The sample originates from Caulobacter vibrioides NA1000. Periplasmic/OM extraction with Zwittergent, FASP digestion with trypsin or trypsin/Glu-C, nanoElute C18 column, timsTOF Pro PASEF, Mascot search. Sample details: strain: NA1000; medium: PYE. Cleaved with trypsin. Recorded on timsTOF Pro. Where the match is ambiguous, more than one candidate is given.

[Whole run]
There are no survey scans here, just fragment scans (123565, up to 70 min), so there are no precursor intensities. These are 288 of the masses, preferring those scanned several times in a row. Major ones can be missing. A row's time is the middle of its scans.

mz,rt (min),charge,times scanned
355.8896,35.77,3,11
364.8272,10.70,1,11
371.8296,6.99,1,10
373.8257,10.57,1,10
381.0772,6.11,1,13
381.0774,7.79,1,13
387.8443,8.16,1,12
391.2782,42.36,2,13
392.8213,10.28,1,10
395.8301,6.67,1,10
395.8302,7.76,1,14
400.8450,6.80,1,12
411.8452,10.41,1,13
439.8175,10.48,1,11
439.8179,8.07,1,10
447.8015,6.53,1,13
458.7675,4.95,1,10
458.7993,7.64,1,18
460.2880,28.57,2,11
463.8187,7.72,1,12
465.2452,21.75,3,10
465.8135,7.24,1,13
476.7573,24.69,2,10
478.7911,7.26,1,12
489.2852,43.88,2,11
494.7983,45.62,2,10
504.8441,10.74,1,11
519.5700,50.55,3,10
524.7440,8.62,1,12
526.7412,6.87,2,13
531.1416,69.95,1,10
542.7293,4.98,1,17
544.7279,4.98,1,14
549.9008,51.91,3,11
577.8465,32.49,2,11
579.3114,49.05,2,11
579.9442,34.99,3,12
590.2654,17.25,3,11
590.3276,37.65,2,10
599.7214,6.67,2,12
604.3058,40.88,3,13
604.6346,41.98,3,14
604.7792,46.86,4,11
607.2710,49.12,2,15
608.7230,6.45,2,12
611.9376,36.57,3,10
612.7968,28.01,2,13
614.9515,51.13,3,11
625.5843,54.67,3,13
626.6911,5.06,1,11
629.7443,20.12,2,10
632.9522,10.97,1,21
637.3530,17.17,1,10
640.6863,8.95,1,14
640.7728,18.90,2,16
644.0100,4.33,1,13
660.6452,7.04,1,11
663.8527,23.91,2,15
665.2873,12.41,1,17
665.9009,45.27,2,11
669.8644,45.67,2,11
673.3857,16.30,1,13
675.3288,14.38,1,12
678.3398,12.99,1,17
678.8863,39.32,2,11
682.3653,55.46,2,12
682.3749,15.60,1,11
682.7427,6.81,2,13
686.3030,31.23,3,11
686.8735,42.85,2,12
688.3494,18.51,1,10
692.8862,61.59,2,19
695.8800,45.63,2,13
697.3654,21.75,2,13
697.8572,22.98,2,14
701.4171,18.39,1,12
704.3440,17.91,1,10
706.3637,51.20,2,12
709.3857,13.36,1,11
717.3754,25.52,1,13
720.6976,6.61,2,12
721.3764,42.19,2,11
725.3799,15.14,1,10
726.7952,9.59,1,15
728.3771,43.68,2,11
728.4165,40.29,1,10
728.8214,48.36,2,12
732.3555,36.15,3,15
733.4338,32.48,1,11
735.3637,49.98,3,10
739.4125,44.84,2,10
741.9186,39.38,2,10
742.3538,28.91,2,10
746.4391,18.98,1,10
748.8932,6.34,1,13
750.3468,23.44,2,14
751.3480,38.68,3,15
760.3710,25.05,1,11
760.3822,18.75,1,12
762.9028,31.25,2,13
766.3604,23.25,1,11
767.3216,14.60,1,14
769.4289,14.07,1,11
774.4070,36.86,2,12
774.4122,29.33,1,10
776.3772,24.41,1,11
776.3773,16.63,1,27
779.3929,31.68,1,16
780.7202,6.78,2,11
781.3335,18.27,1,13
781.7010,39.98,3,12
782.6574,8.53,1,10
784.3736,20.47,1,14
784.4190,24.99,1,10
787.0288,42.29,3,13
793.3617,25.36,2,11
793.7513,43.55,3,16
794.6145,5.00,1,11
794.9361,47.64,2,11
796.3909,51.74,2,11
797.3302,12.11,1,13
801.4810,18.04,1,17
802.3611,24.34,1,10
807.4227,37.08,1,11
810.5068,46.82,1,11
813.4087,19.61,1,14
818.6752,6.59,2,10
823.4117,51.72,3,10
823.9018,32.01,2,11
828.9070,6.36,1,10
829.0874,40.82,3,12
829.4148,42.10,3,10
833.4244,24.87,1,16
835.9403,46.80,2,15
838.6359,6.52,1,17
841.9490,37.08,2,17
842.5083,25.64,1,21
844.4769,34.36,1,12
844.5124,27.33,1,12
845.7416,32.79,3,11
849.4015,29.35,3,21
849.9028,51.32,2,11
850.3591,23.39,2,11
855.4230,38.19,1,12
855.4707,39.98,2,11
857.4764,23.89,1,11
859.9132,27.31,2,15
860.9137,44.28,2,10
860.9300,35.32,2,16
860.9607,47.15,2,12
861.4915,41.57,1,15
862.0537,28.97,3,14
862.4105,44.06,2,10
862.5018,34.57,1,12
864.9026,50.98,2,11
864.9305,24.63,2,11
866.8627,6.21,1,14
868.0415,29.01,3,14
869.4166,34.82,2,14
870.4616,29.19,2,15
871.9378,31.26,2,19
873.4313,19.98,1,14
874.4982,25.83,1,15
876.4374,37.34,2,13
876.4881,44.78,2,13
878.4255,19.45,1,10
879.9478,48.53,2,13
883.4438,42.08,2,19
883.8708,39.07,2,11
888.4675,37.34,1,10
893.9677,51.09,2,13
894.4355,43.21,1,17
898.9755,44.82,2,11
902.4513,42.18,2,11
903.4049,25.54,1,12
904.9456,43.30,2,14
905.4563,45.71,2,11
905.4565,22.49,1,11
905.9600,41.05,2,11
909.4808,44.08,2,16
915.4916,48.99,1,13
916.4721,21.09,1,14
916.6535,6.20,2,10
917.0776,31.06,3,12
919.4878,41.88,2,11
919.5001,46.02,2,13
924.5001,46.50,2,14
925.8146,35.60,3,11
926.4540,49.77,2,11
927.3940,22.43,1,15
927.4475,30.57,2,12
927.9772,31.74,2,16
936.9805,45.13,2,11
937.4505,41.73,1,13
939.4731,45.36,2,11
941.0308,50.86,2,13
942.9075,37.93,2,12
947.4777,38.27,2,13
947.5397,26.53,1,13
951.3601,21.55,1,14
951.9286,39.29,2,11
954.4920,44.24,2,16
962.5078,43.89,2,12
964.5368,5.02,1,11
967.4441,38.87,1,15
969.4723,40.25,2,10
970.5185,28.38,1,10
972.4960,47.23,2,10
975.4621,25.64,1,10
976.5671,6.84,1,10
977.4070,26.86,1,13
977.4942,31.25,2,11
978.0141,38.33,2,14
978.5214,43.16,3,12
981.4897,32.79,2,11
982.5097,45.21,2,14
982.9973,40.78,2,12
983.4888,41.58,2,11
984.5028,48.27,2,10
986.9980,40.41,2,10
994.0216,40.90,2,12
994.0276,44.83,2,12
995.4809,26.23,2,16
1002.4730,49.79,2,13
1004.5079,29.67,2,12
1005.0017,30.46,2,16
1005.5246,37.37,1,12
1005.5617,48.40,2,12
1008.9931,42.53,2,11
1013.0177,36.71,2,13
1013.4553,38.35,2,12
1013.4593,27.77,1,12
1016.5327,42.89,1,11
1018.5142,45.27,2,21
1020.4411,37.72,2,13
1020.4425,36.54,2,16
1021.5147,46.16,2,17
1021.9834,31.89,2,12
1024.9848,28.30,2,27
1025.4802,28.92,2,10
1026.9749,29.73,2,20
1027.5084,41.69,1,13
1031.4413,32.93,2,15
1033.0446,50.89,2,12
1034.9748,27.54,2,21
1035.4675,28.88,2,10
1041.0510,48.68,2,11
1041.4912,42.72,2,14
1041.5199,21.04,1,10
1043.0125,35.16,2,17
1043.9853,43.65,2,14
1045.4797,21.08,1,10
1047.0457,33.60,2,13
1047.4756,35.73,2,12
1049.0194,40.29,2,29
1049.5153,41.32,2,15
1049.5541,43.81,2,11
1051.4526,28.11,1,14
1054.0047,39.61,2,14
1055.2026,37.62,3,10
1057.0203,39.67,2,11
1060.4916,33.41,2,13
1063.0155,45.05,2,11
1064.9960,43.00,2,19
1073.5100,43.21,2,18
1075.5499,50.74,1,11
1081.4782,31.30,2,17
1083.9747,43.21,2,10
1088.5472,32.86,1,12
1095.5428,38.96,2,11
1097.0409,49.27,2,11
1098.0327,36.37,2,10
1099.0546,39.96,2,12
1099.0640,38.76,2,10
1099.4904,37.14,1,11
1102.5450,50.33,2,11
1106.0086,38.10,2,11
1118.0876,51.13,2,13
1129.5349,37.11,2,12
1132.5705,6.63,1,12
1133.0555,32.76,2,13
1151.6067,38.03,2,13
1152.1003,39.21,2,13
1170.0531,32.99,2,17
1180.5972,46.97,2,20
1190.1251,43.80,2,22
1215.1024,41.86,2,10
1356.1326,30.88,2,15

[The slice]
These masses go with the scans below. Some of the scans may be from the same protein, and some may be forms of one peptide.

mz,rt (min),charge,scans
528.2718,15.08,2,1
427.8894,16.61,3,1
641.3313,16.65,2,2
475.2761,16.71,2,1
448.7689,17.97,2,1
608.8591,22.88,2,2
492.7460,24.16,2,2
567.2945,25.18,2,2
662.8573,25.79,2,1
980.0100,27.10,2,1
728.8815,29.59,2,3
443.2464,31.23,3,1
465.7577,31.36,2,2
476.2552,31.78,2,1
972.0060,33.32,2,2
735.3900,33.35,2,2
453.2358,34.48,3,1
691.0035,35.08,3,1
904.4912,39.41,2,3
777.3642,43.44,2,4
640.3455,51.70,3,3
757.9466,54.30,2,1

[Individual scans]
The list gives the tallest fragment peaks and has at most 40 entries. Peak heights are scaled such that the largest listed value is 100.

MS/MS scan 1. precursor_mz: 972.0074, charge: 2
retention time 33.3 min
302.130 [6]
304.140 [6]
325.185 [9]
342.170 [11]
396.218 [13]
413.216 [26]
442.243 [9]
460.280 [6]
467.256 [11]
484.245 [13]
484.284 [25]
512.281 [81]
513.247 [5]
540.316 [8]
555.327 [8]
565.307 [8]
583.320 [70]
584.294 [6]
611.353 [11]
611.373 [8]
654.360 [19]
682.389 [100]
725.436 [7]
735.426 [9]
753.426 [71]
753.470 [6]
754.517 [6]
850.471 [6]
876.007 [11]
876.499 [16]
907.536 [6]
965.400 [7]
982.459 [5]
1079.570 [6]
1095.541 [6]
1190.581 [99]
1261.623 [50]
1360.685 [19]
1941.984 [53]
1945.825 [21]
Matches:
#1 AAGAAAVAVAPGTASADMATIR - 90%
Source protein: Transcriptional regulator xylR (xylR, A0A0H3CCI6)
Assignments: 460.280 is y4; 1190.581 is y12; 1261.623 is y13; 1360.685 is y14; 342.170 is b5; 413.216 is b6; 512.281 is b7; 583.320 is b8; 682.389 is b9; 753.426 is b10; 850.471 is b11; 1079.570 is b14; 565.307 is b8-18; 735.426 is b10-18; 484.284 is a7; 555.327 is a8; 325.185 is internal VAPG

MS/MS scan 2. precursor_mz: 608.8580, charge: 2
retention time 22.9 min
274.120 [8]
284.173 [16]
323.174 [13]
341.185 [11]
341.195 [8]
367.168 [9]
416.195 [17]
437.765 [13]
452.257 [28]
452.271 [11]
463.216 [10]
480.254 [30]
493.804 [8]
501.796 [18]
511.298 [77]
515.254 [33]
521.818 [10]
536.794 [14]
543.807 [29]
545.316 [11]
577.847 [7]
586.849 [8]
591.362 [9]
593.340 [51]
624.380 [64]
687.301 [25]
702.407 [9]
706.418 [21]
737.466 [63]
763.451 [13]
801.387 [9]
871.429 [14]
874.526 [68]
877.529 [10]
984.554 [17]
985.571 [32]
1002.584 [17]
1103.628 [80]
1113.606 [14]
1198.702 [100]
Matches:
#1 LTQHLIGLGHK - 99%
Source protein: Transcriptional regulator xylR (xylR, A0A0H3CCI6)
Assignments: 284.173 is y2; 341.195 is y3; 511.298 is y5; 624.380 is y6; 737.466 is y7; 874.526 is y8; 437.765 is y8^2; 1002.584 is y9; 501.796 is y9^2; 1103.628 is y10; 480.254 is b4; 593.340 is b5; 706.418 is b6; 763.451 is b7; 543.807 is y10-17^2

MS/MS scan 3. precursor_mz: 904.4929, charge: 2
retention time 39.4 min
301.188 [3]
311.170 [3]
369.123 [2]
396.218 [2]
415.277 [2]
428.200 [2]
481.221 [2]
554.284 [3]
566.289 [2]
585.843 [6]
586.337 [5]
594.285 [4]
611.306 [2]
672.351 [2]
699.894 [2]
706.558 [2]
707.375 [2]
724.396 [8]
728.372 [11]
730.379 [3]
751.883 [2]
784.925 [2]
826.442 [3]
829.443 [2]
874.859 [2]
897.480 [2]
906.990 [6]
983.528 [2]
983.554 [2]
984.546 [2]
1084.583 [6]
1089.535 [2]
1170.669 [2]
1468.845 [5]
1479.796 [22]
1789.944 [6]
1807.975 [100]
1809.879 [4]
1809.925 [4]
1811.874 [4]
Matches:
#1 LGASPANITGVVGPC[Carbamidomethyl]IGPK - 90%
Source protein: Purine nucleoside phosphorylase (CCNA_00523, A0A0H3C4W1)
Assignments: 301.188 is y3; 728.372 is y7; 983.528 is y10; 1084.583 is y11; 1479.796 is y15; 611.306 is b7; 724.396 is b8; 311.170 is b4-18; 594.285 is b7-17; 707.375 is b8-17; 1807.975 is precursor

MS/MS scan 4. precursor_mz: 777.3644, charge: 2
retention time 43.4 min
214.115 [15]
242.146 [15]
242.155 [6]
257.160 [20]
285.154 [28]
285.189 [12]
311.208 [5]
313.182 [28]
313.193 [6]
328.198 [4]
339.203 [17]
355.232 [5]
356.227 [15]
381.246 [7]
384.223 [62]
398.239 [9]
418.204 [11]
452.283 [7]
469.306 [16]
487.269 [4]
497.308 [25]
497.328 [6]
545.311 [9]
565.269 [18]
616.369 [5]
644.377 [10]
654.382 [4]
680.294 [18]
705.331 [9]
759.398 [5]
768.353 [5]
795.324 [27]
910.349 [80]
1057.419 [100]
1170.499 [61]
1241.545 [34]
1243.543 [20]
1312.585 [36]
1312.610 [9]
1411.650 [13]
Matches:
#1 AAVAALFDDDFQDR - 99%
Source protein: Histidinol-phosphate aminotransferase 1 (hisC1, Q9A671)
Assignments: 418.204 is y3; 565.269 is y4; 680.294 is y5; 795.324 is y6; 910.349 is y7; 1057.419 is y8; 1170.499 is y9; 1241.545 is y10; 1312.585 is y11; 1411.650 is y12; 242.146 is b3; 313.182 is b4; 384.223 is b5; 497.308 is b6; 644.377 is b7; 759.398 is b8; 285.189 is a4; 356.227 is a5; 768.353 is precursor-18^2; 355.232 is internal VAAL

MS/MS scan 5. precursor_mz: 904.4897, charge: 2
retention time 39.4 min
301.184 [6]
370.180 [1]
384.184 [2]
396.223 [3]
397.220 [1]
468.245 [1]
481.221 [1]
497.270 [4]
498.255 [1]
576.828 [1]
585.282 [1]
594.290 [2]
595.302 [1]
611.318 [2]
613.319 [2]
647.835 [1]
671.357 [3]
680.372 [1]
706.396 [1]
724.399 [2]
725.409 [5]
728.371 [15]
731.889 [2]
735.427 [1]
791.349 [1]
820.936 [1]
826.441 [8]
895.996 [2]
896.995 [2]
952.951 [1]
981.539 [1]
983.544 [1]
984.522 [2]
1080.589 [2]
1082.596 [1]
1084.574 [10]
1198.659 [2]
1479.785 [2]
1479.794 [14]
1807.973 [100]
Same precursor as scan 3 and at about the same time. The peaks in common include that scan's b7, b8, y3, y7, y10, y11 and y15.
Matches:
#1 LGASPANITGVVGPC[Carbamidomethyl]IGPK - 99%
Source protein: Purine nucleoside phosphorylase (CCNA_00523, A0A0H3C4W1)
Assignments: 301.184 is y3; 671.357 is y6; 728.371 is y7; 983.544 is y10; 1084.574 is y11; 1479.794 is y15; 497.270 is b6; 611.318 is b7; 724.399 is b8; 981.539 is b11; 1080.589 is b12; 647.835 is y13-17^2; 731.889 is y15-17^2; 594.290 is b7-17; 706.396 is b8-18; 1807.973 is precursor; 396.223 is internal PANI

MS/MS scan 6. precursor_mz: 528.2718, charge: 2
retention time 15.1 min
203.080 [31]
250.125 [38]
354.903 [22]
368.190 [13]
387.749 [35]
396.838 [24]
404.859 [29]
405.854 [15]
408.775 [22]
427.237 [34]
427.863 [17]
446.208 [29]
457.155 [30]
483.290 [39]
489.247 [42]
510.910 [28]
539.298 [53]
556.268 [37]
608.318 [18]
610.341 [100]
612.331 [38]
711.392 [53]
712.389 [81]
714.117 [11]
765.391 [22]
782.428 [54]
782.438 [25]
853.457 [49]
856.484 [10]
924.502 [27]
Matches:
#1 MAAATAGVAHR - 99%
Source protein: Transcriptional regulator xylR (xylR, A0A0H3CCI6)
Assignments: 539.298 is y5; 610.341 is y6; 711.392 is y7; 782.428 is y8; 853.457 is y9; 427.237 is y9^2; 924.502 is y10; 446.208 is b5; 765.391 is y8-17

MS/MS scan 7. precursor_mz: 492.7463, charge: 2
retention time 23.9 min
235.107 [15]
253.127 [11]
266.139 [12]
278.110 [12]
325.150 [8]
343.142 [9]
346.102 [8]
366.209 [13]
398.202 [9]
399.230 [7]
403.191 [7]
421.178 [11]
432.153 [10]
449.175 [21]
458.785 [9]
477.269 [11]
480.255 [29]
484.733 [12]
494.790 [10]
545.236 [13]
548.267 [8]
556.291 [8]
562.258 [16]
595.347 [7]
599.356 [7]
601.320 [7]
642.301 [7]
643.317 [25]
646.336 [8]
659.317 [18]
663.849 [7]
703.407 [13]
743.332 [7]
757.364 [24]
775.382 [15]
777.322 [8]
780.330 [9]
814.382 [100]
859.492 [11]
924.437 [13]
Matches:
#1 AVGNYNLPH - 99%
Source protein: Histidinol-phosphate aminotransferase 1 (hisC1, Q9A671)
Assignments: 253.127 is y2; 366.209 is y3; 480.255 is y4; 643.317 is y5; 757.364 is y6; 814.382 is y7; 325.150 is b4-17; 449.175 is internal GNYN

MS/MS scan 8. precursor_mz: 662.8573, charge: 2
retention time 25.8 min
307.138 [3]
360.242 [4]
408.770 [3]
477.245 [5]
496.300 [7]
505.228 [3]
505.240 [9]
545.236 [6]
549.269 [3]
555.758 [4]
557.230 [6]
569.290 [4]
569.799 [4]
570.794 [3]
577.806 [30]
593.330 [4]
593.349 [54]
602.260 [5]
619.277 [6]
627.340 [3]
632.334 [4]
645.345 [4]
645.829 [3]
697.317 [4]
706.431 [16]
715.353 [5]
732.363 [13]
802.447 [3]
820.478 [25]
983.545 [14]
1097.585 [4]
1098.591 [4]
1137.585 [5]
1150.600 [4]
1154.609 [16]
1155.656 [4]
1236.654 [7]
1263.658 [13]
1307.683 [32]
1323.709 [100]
Compared with scan 7, this peptide measures about 340.22 Da heavier. Shifted by that mass: scan 7's y2 to 593.349 (y5 here), y3 to 706.431 (y6 here), y4 to 820.478 (y7 here), y5 to 983.545 (y8 here), y6 to 1097.585 (y9 here).
Matches:
#1 AVGNYNLPHAIR - 99%
Source protein: Histidinol-phosphate aminotransferase 1 (hisC1, Q9A671)
Assignments: 496.300 is y4; 593.349 is y5; 706.431 is y6; 820.478 is y7; 983.545 is y8; 1097.585 is y9; 1154.609 is y10; 577.806 is y10^2; 627.340 is y11^2; 505.240 is b5; 619.277 is b6; 732.363 is b7; 1150.600 is b11; 1137.585 is y10-17; 569.290 is y10-17^2; 1236.654 is y11-17; 602.260 is b6-17; 477.245 is a5; 1098.591 is y9 13C

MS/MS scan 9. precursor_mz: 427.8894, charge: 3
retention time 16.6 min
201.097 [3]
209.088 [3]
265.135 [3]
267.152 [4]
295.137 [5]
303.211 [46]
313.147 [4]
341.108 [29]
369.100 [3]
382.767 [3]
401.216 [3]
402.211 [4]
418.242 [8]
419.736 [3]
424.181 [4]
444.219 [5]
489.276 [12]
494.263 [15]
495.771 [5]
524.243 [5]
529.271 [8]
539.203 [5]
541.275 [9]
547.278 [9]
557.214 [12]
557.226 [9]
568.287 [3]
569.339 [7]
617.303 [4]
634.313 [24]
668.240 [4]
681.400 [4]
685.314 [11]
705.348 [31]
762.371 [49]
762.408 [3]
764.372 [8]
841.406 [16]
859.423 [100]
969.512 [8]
Matches:
#1 FFKPGASEDKR - 99%
Source protein: Purine nucleoside phosphorylase (CCNA_00523, A0A0H3C4W1)
Assignments: 303.211 is y2; 418.242 is y3; 547.278 is y4; 634.313 is y5; 705.348 is y6; 762.371 is y7; 859.423 is y8; 494.263 is y9^2; 401.216 is y3-17; 529.271 is y4-18; 841.406 is y8-18; 969.512 is y9-18; 267.152 is a2; 313.147 is internal PGAS; 557.214 is internal PGASED

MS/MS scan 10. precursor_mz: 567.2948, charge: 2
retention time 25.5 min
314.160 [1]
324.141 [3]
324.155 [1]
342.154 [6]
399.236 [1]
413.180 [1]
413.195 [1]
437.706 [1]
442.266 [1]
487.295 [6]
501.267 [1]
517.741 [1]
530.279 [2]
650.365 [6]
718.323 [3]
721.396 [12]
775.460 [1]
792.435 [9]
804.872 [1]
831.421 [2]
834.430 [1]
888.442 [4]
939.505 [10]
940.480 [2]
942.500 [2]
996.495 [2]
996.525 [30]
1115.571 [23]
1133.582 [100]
Matches:
#1 HGFAAYAIGAR - 99%
Source protein: Histidinol-phosphate aminotransferase 1 (hisC1, Q9A671)
Assignments: 487.295 is y5; 650.365 is y6; 721.396 is y7; 792.435 is y8; 939.505 is y9; 996.525 is y10; 342.154 is b3; 413.195 is b4; 324.155 is b6^2; 718.323 is b7; 831.421 is b8; 888.442 is b9; 399.236 is y4-17; 324.141 is b3-18; 314.160 is a3; 1133.582 is precursor

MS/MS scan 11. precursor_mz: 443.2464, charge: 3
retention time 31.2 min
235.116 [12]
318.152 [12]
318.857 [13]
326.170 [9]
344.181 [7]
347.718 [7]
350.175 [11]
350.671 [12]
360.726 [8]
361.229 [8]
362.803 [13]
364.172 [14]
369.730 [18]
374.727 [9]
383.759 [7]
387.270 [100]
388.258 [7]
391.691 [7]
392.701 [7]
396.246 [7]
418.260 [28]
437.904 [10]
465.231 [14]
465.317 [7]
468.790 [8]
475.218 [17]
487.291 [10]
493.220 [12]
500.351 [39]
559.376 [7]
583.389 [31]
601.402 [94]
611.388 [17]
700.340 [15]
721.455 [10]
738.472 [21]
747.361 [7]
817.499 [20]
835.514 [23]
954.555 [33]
Matches:
#1 [Gln->pyro-Glu]-QLMHPHTLIVR - 99%
Source protein: Transcriptional regulator xylR (xylR, A0A0H3CCI6)
Assignments: 387.270 is y3; 500.351 is y4; 601.402 is y5; 738.472 is y6; 369.730 is y6^2; 835.514 is y7; 418.260 is y7^2; 493.220 is b4; 364.172 is b6^2; 583.389 is y5-18; 360.726 is y6-18^2; 817.499 is y7-18; 954.555 is y8-18; 475.218 is b4-18

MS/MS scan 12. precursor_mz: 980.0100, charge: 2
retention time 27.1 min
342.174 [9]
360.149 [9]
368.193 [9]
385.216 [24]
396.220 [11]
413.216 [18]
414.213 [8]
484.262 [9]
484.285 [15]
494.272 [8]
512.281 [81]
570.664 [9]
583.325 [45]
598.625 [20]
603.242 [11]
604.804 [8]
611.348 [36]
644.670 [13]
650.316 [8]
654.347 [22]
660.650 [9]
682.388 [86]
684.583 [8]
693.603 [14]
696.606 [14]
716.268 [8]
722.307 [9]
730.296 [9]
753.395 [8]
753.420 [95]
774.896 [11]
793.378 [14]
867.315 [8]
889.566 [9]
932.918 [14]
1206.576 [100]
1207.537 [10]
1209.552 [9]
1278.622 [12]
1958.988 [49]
Relative to scan 1, the neutral mass is about 16.01 Da heavier. Shared peaks include scan 1's b5, b6, b7, b8, b9 and b10. Shifted by that mass: that scan's y12 to 1206.576.
Matches:
#1 AAGAAAVAVAPGTASADM[Oxidation]ATIR - 90%
Source protein: Transcriptional regulator xylR (xylR, A0A0H3CCI6)
Assignments: 793.378 is y7; 1206.576 is y12; 342.174 is b5; 413.216 is b6; 512.281 is b7; 583.325 is b8; 682.388 is b9; 753.420 is b10; 494.272 is b7-18; 385.216 is a6; 484.285 is a7; 1958.988 is precursor

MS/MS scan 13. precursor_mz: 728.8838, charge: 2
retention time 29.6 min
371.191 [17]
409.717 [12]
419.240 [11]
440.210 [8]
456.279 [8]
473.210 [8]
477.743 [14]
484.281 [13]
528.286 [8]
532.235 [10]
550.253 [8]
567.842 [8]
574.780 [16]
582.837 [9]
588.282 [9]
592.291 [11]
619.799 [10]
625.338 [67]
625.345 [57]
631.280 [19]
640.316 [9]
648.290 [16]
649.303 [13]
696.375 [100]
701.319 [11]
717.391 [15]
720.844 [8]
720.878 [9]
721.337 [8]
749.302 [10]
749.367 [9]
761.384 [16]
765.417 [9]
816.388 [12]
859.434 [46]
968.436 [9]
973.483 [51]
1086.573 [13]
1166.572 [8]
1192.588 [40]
Matches:
#1 AIADLNYAPNPAAR - 90%
Source protein: Transcriptional regulator xylR (xylR, A0A0H3CCI6)
Assignments: 528.286 is y5; 625.338 is y6; 696.375 is y7; 859.434 is y8; 973.483 is y9; 1086.573 is y10; 371.191 is b4; 484.281 is b5; 761.384 is b7; 592.291 is y11-18^2; 456.279 is a5

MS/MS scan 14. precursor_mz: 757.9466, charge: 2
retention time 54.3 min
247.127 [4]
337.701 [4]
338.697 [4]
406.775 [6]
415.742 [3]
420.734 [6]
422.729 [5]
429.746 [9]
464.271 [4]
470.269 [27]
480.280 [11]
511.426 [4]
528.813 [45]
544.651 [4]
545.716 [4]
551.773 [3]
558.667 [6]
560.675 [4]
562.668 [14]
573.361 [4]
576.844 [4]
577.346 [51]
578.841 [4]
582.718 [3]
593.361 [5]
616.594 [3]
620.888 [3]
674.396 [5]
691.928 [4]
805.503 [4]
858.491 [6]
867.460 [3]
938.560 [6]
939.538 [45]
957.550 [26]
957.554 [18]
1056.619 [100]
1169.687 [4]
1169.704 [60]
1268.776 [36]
Matches:
#1 ALHAALPPSVVLVLD - 99%
Source protein: Histidinol-phosphate aminotransferase 1 (hisC1, Q9A671)
Assignments: 247.127 is y2; 938.560 is y9; 577.346 is b6; 674.396 is b7; 337.701 is b7^2; 858.491 is b9; 429.746 is b9^2; 957.550 is b10; 1056.619 is b11; 528.813 is b11^2; 1169.704 is b12; 1268.776 is b13; 420.734 is b9-18^2; 939.538 is b10-18; 470.269 is b10-18^2; 480.280 is internal PPSVV

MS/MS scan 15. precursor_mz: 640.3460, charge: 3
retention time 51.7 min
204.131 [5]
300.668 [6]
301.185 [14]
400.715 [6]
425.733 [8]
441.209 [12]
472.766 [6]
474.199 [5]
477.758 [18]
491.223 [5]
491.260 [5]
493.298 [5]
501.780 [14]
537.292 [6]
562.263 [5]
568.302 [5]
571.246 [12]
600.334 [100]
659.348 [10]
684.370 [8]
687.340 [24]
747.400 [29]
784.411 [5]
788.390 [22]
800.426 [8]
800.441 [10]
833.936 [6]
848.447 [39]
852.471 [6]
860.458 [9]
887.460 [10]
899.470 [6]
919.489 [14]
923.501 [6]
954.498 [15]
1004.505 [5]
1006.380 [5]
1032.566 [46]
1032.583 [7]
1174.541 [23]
Matches:
#1 VTPSAANFVLATFPTTPGK - 90%
Source protein: Histidinol-phosphate aminotransferase 1 (hisC1, Q9A671)
Assignments: 204.131 is y2; 301.185 is y3; 600.334 is y6; 300.668 is y6^2; 747.400 is y7; 848.447 is y8; 919.489 is y9; 1032.566 is y10; 788.390 is b8; 887.460 is b9; 441.209 is internal PSAAN

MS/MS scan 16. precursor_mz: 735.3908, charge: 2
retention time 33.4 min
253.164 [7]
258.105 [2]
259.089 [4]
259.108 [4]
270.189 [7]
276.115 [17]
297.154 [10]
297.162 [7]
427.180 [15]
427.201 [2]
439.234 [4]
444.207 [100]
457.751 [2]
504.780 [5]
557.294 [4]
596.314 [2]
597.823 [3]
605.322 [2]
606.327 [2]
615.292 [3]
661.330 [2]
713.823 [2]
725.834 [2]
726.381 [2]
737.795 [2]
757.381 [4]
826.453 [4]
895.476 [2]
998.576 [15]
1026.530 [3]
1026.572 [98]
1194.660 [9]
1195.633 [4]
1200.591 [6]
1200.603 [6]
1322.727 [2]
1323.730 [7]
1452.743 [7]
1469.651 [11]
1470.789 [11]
Matches:
#1 IRPPFNTSIPAQE - 99%
Source protein: Histidinol-phosphate aminotransferase 1 (hisC1, Q9A671)
Assignments: 276.115 is y2; 444.207 is y4; 557.294 is y5; 1200.591 is y11; 270.189 is b2; 826.453 is b7; 1026.572 is b9; 1194.660 is b11; 1322.727 is b12; 258.105 is y2-18; 259.089 is y2-17; 427.180 is y4-17; 253.164 is b2-17; 895.476 is b8-18; 504.780 is b9-18^2; 998.576 is a9; 726.381 is precursor-18^2; 297.154 is internal PAQ

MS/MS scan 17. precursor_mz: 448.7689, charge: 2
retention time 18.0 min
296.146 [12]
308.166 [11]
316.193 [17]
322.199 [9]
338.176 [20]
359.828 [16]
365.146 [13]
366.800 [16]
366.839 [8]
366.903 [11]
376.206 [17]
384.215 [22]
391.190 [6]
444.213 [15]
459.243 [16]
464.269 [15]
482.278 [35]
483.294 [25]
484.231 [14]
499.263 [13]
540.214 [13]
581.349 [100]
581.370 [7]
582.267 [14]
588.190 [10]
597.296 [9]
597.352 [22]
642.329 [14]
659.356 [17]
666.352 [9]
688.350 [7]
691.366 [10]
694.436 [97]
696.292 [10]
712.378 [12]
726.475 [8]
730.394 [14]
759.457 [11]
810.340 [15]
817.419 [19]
Matches:
#1 TTLVVAHR - 85%
#2 anything else - 15%
Source protein: Fe-S cluster assembly ABC-type transport system, permease and ATPase components (CCNA_01374, A0A0H3C7S0)
Assignments: 482.278 is y4; 581.349 is y5; 694.436 is y6; 316.193 is b3

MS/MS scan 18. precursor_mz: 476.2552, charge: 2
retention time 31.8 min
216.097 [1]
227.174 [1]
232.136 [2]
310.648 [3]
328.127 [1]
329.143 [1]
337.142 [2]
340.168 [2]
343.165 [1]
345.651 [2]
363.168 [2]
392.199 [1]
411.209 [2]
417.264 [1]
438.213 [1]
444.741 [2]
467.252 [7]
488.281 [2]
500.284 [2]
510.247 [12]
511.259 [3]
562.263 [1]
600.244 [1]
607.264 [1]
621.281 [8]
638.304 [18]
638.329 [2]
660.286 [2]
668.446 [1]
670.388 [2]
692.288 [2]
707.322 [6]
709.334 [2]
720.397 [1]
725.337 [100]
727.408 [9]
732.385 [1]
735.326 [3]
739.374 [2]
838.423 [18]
Matches:
#1 LLSQFMGR - 99%
Source protein: Histidinol-phosphate aminotransferase 1 (hisC1, Q9A671)
Assignments: 232.136 is y2; 510.247 is y4; 638.304 is y5; 725.337 is y6; 363.168 is y6^2; 838.423 is y7; 227.174 is b2; 621.281 is y5-17; 707.322 is y6-18; 467.252 is precursor-18^2; 216.097 is internal SQ

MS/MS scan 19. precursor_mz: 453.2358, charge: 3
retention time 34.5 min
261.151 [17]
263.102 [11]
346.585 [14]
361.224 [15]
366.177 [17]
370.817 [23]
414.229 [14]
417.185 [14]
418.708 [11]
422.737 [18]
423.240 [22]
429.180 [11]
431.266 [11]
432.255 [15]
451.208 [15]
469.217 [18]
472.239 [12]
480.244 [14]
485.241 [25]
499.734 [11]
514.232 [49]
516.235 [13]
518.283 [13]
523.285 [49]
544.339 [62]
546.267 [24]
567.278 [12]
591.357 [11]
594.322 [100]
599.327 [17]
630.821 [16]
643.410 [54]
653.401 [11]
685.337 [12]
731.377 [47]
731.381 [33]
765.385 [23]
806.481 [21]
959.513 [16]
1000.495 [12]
Matches:
#1 PGIMDIHAYVGGK - 99%
Source protein: Histidinol-phosphate aminotransferase 1 (hisC1, Q9A671)
Assignments: 261.151 is y3; 523.285 is y5; 594.322 is y6; 731.381 is y7; 422.737 is y8^2; 480.244 is y9^2; 630.821 is y12^2; 514.232 is b5; 499.734 is b9^2; 414.229 is y8-17^2; 366.177 is internal DIH

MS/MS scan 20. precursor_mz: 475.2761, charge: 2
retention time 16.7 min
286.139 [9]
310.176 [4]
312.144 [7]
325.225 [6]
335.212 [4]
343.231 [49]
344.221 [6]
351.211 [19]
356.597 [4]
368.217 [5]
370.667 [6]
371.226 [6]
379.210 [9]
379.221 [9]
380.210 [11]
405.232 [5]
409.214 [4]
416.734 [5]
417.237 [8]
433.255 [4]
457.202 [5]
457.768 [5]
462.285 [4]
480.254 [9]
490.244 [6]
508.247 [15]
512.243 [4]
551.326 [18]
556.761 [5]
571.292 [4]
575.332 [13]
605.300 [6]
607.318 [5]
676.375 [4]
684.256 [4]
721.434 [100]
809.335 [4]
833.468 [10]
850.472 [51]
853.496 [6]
Matches:
#1 VEGIAHPVK - 99%
Source protein: Histidinol-phosphate aminotransferase 1 (hisC1, Q9A671)
Assignments: 343.231 is y3; 551.326 is y5; 721.434 is y7; 850.472 is y8; 286.139 is b3; 607.318 is b6; 325.225 is y3-18; 416.734 is y8-18^2

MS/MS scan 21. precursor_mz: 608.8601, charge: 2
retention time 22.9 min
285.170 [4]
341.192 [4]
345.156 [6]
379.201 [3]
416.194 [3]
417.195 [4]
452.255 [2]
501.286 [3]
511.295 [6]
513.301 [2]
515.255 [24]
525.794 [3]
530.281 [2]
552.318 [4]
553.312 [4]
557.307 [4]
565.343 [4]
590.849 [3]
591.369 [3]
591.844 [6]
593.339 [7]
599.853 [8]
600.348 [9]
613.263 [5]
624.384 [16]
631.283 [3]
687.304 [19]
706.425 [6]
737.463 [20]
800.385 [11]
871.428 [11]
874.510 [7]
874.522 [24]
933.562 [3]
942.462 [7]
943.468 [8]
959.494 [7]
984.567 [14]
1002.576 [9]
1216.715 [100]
Same precursor as scan 2 and at about the same time. Recurring here: scan 2's b5, b6, y3, y5, y6, y7, y8 and y9.
Matches:
#1 LTQHLIGLGHK - 99%
Source protein: Transcriptional regulator xylR (xylR, A0A0H3CCI6)
Assignments: 341.192 is y3; 511.295 is y5; 624.384 is y6; 737.463 is y7; 874.522 is y8; 1002.576 is y9; 552.318 is y10^2; 593.339 is b5; 706.425 is b6; 933.562 is b9; 565.343 is a5; 599.853 is precursor-18^2; 600.348 is precursor-17^2; 1216.715 is precursor

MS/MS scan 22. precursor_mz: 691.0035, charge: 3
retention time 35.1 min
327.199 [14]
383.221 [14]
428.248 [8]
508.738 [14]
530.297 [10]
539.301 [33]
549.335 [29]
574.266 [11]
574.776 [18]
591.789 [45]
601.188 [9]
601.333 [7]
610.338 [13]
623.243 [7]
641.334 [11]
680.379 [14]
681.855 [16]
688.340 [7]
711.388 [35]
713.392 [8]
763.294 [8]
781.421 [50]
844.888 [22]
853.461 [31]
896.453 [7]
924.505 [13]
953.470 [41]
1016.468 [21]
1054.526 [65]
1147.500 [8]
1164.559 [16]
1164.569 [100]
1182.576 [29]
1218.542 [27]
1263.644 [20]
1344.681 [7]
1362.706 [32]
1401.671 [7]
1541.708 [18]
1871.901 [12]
Against scan 6, the neutral mass is about 1015.46 Da heavier. Recurring here: scan 6's y5, y6, y7, y9 and y10.
Matches:
#1 PTAIFAANDDMAAATAGVAHR - 90%
Source protein: Transcriptional regulator xylR (xylR, A0A0H3CCI6)
Assignments: 539.301 is y5; 610.338 is y6; 711.388 is y7; 853.461 is y9; 924.505 is y10; 1541.708 is y16; 844.888 is y17^2; 383.221 is b4; 530.297 is b5; 601.333 is b6; 1016.468 is b10; 1147.500 is b11; 1218.542 is b12

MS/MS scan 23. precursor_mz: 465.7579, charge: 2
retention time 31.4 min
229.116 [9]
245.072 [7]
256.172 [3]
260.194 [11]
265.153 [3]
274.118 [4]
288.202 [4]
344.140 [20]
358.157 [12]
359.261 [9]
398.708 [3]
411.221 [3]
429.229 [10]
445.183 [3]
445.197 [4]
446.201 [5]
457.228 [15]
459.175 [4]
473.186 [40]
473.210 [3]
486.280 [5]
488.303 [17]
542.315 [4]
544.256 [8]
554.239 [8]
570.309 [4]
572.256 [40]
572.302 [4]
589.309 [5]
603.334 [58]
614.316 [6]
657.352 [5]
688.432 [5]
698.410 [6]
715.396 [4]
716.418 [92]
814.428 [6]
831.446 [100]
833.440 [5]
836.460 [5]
Matches:
#1 VDIDEVIK - 99%
Source protein: Histidinol-phosphate aminotransferase 1 (hisC1, Q9A671)
Assignments: 260.194 is y2; 359.261 is y3; 488.303 is y4; 603.334 is y5; 716.418 is y6; 831.446 is y7; 572.256 is b5; 698.410 is y6-18; 814.428 is y7-17; 554.239 is b5-18; 544.256 is a5; 229.116 is internal DI; 358.157 is internal IDE; 457.228 is internal IDEV; 473.186 is internal DIDE

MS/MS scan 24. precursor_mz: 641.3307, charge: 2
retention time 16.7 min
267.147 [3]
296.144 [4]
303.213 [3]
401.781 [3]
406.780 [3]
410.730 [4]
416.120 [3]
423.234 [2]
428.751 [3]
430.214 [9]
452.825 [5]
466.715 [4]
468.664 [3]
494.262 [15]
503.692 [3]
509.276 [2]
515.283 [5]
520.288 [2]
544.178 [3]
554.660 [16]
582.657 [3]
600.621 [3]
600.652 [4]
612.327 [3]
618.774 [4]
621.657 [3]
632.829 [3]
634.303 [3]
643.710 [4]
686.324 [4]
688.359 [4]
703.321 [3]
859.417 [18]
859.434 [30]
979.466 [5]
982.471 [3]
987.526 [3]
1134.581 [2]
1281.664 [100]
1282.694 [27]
Same neutral mass as scan 9, at another charge and at about the same time. Shared peaks include scan 9's y2, y5, y8 and y9^2.
Matches:
#1 FFKPGASEDKR - 99%
Source protein: Purine nucleoside phosphorylase (CCNA_00523, A0A0H3C4W1)
Assignments: 303.213 is y2; 634.303 is y5; 859.434 is y8; 430.214 is y8^2; 987.526 is y9; 494.262 is y9^2; 1134.581 is y10; 423.234 is b3; 520.288 is b4; 979.466 is b9; 267.147 is a2; 632.829 is precursor-17^2

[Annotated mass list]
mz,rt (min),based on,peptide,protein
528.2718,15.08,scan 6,MAAATAGVAHR,xylR
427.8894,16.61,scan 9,FFKPGASEDKR,Purine nucleoside phosphorylase (A0A0H3C4W1)
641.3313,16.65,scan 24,FFKPGASEDKR,Purine nucleoside phosphorylase (A0A0H3C4W1)
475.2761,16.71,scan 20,VEGIAHPVK,hisC1
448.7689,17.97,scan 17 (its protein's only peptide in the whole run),TTLVVAHR,"Fe-S cluster assembly ABC-type transport system, permease and ATPase components (A0A0H3C7S0) (rests on one peptide)"
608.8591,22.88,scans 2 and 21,LTQHLIGLGHK,xylR
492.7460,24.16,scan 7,AVGNYNLPH,hisC1
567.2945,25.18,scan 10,HGFAAYAIGAR,hisC1
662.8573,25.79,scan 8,AVGNYNLPHAIR,hisC1
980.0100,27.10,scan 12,AAGAAAVAVAPGTASADM[Oxidation]ATIR,xylR
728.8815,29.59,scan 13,AIADLNYAPNPAAR,xylR
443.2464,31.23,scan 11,[Gln->pyro-Glu]-QLMHPHTLIVR,xylR
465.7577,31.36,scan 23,VDIDEVIK,hisC1
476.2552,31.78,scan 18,LLSQFMGR,hisC1
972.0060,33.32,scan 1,AAGAAAVAVAPGTASADMATIR,xylR
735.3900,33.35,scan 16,IRPPFNTSIPAQE,hisC1
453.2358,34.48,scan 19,PGIMDIHAYVGGK,hisC1
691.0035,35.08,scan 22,PTAIFAANDDMAAATAGVAHR,xylR
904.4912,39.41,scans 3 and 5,LGASPANITGVVGPC[Carbamidomethyl]IGPK,Purine nucleoside phosphorylase (A0A0H3C4W1)
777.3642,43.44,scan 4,AAVAALFDDDFQDR,hisC1
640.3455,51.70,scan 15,VTPSAANFVLATFPTTPGK,hisC1
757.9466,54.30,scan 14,ALHAALPPSVVLVLD,hisC1

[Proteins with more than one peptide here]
- Scans 1, 2, 6, 11, 12, 13, 21 and 22: 6 peptides of Transcriptional regulator xylR (xylR, A0A0H3CCI6). These scans cover residues 53-66, 150-171, 181-191, 252-272 and 333-343 of its 351 residues.
- Scans 3, 5, 9 and 24: 2 peptides of Purine nucleoside phosphorylase (CCNA_00523, A0A0H3C4W1). These scans cover residues 152-170 and 192-202 of its 261 residues.
- Scans 4, 7, 8, 10, 14, 15, 16, 18, 19, 20 and 23: 11 peptides of Histidinol-phosphate aminotransferase 1 (hisC1, Q9A671). These scans cover residues 4-16, 19-27, 107-117, 133-140, 169-183, 241-267, 290-308, 326-337 and 352-359 of its 359 residues.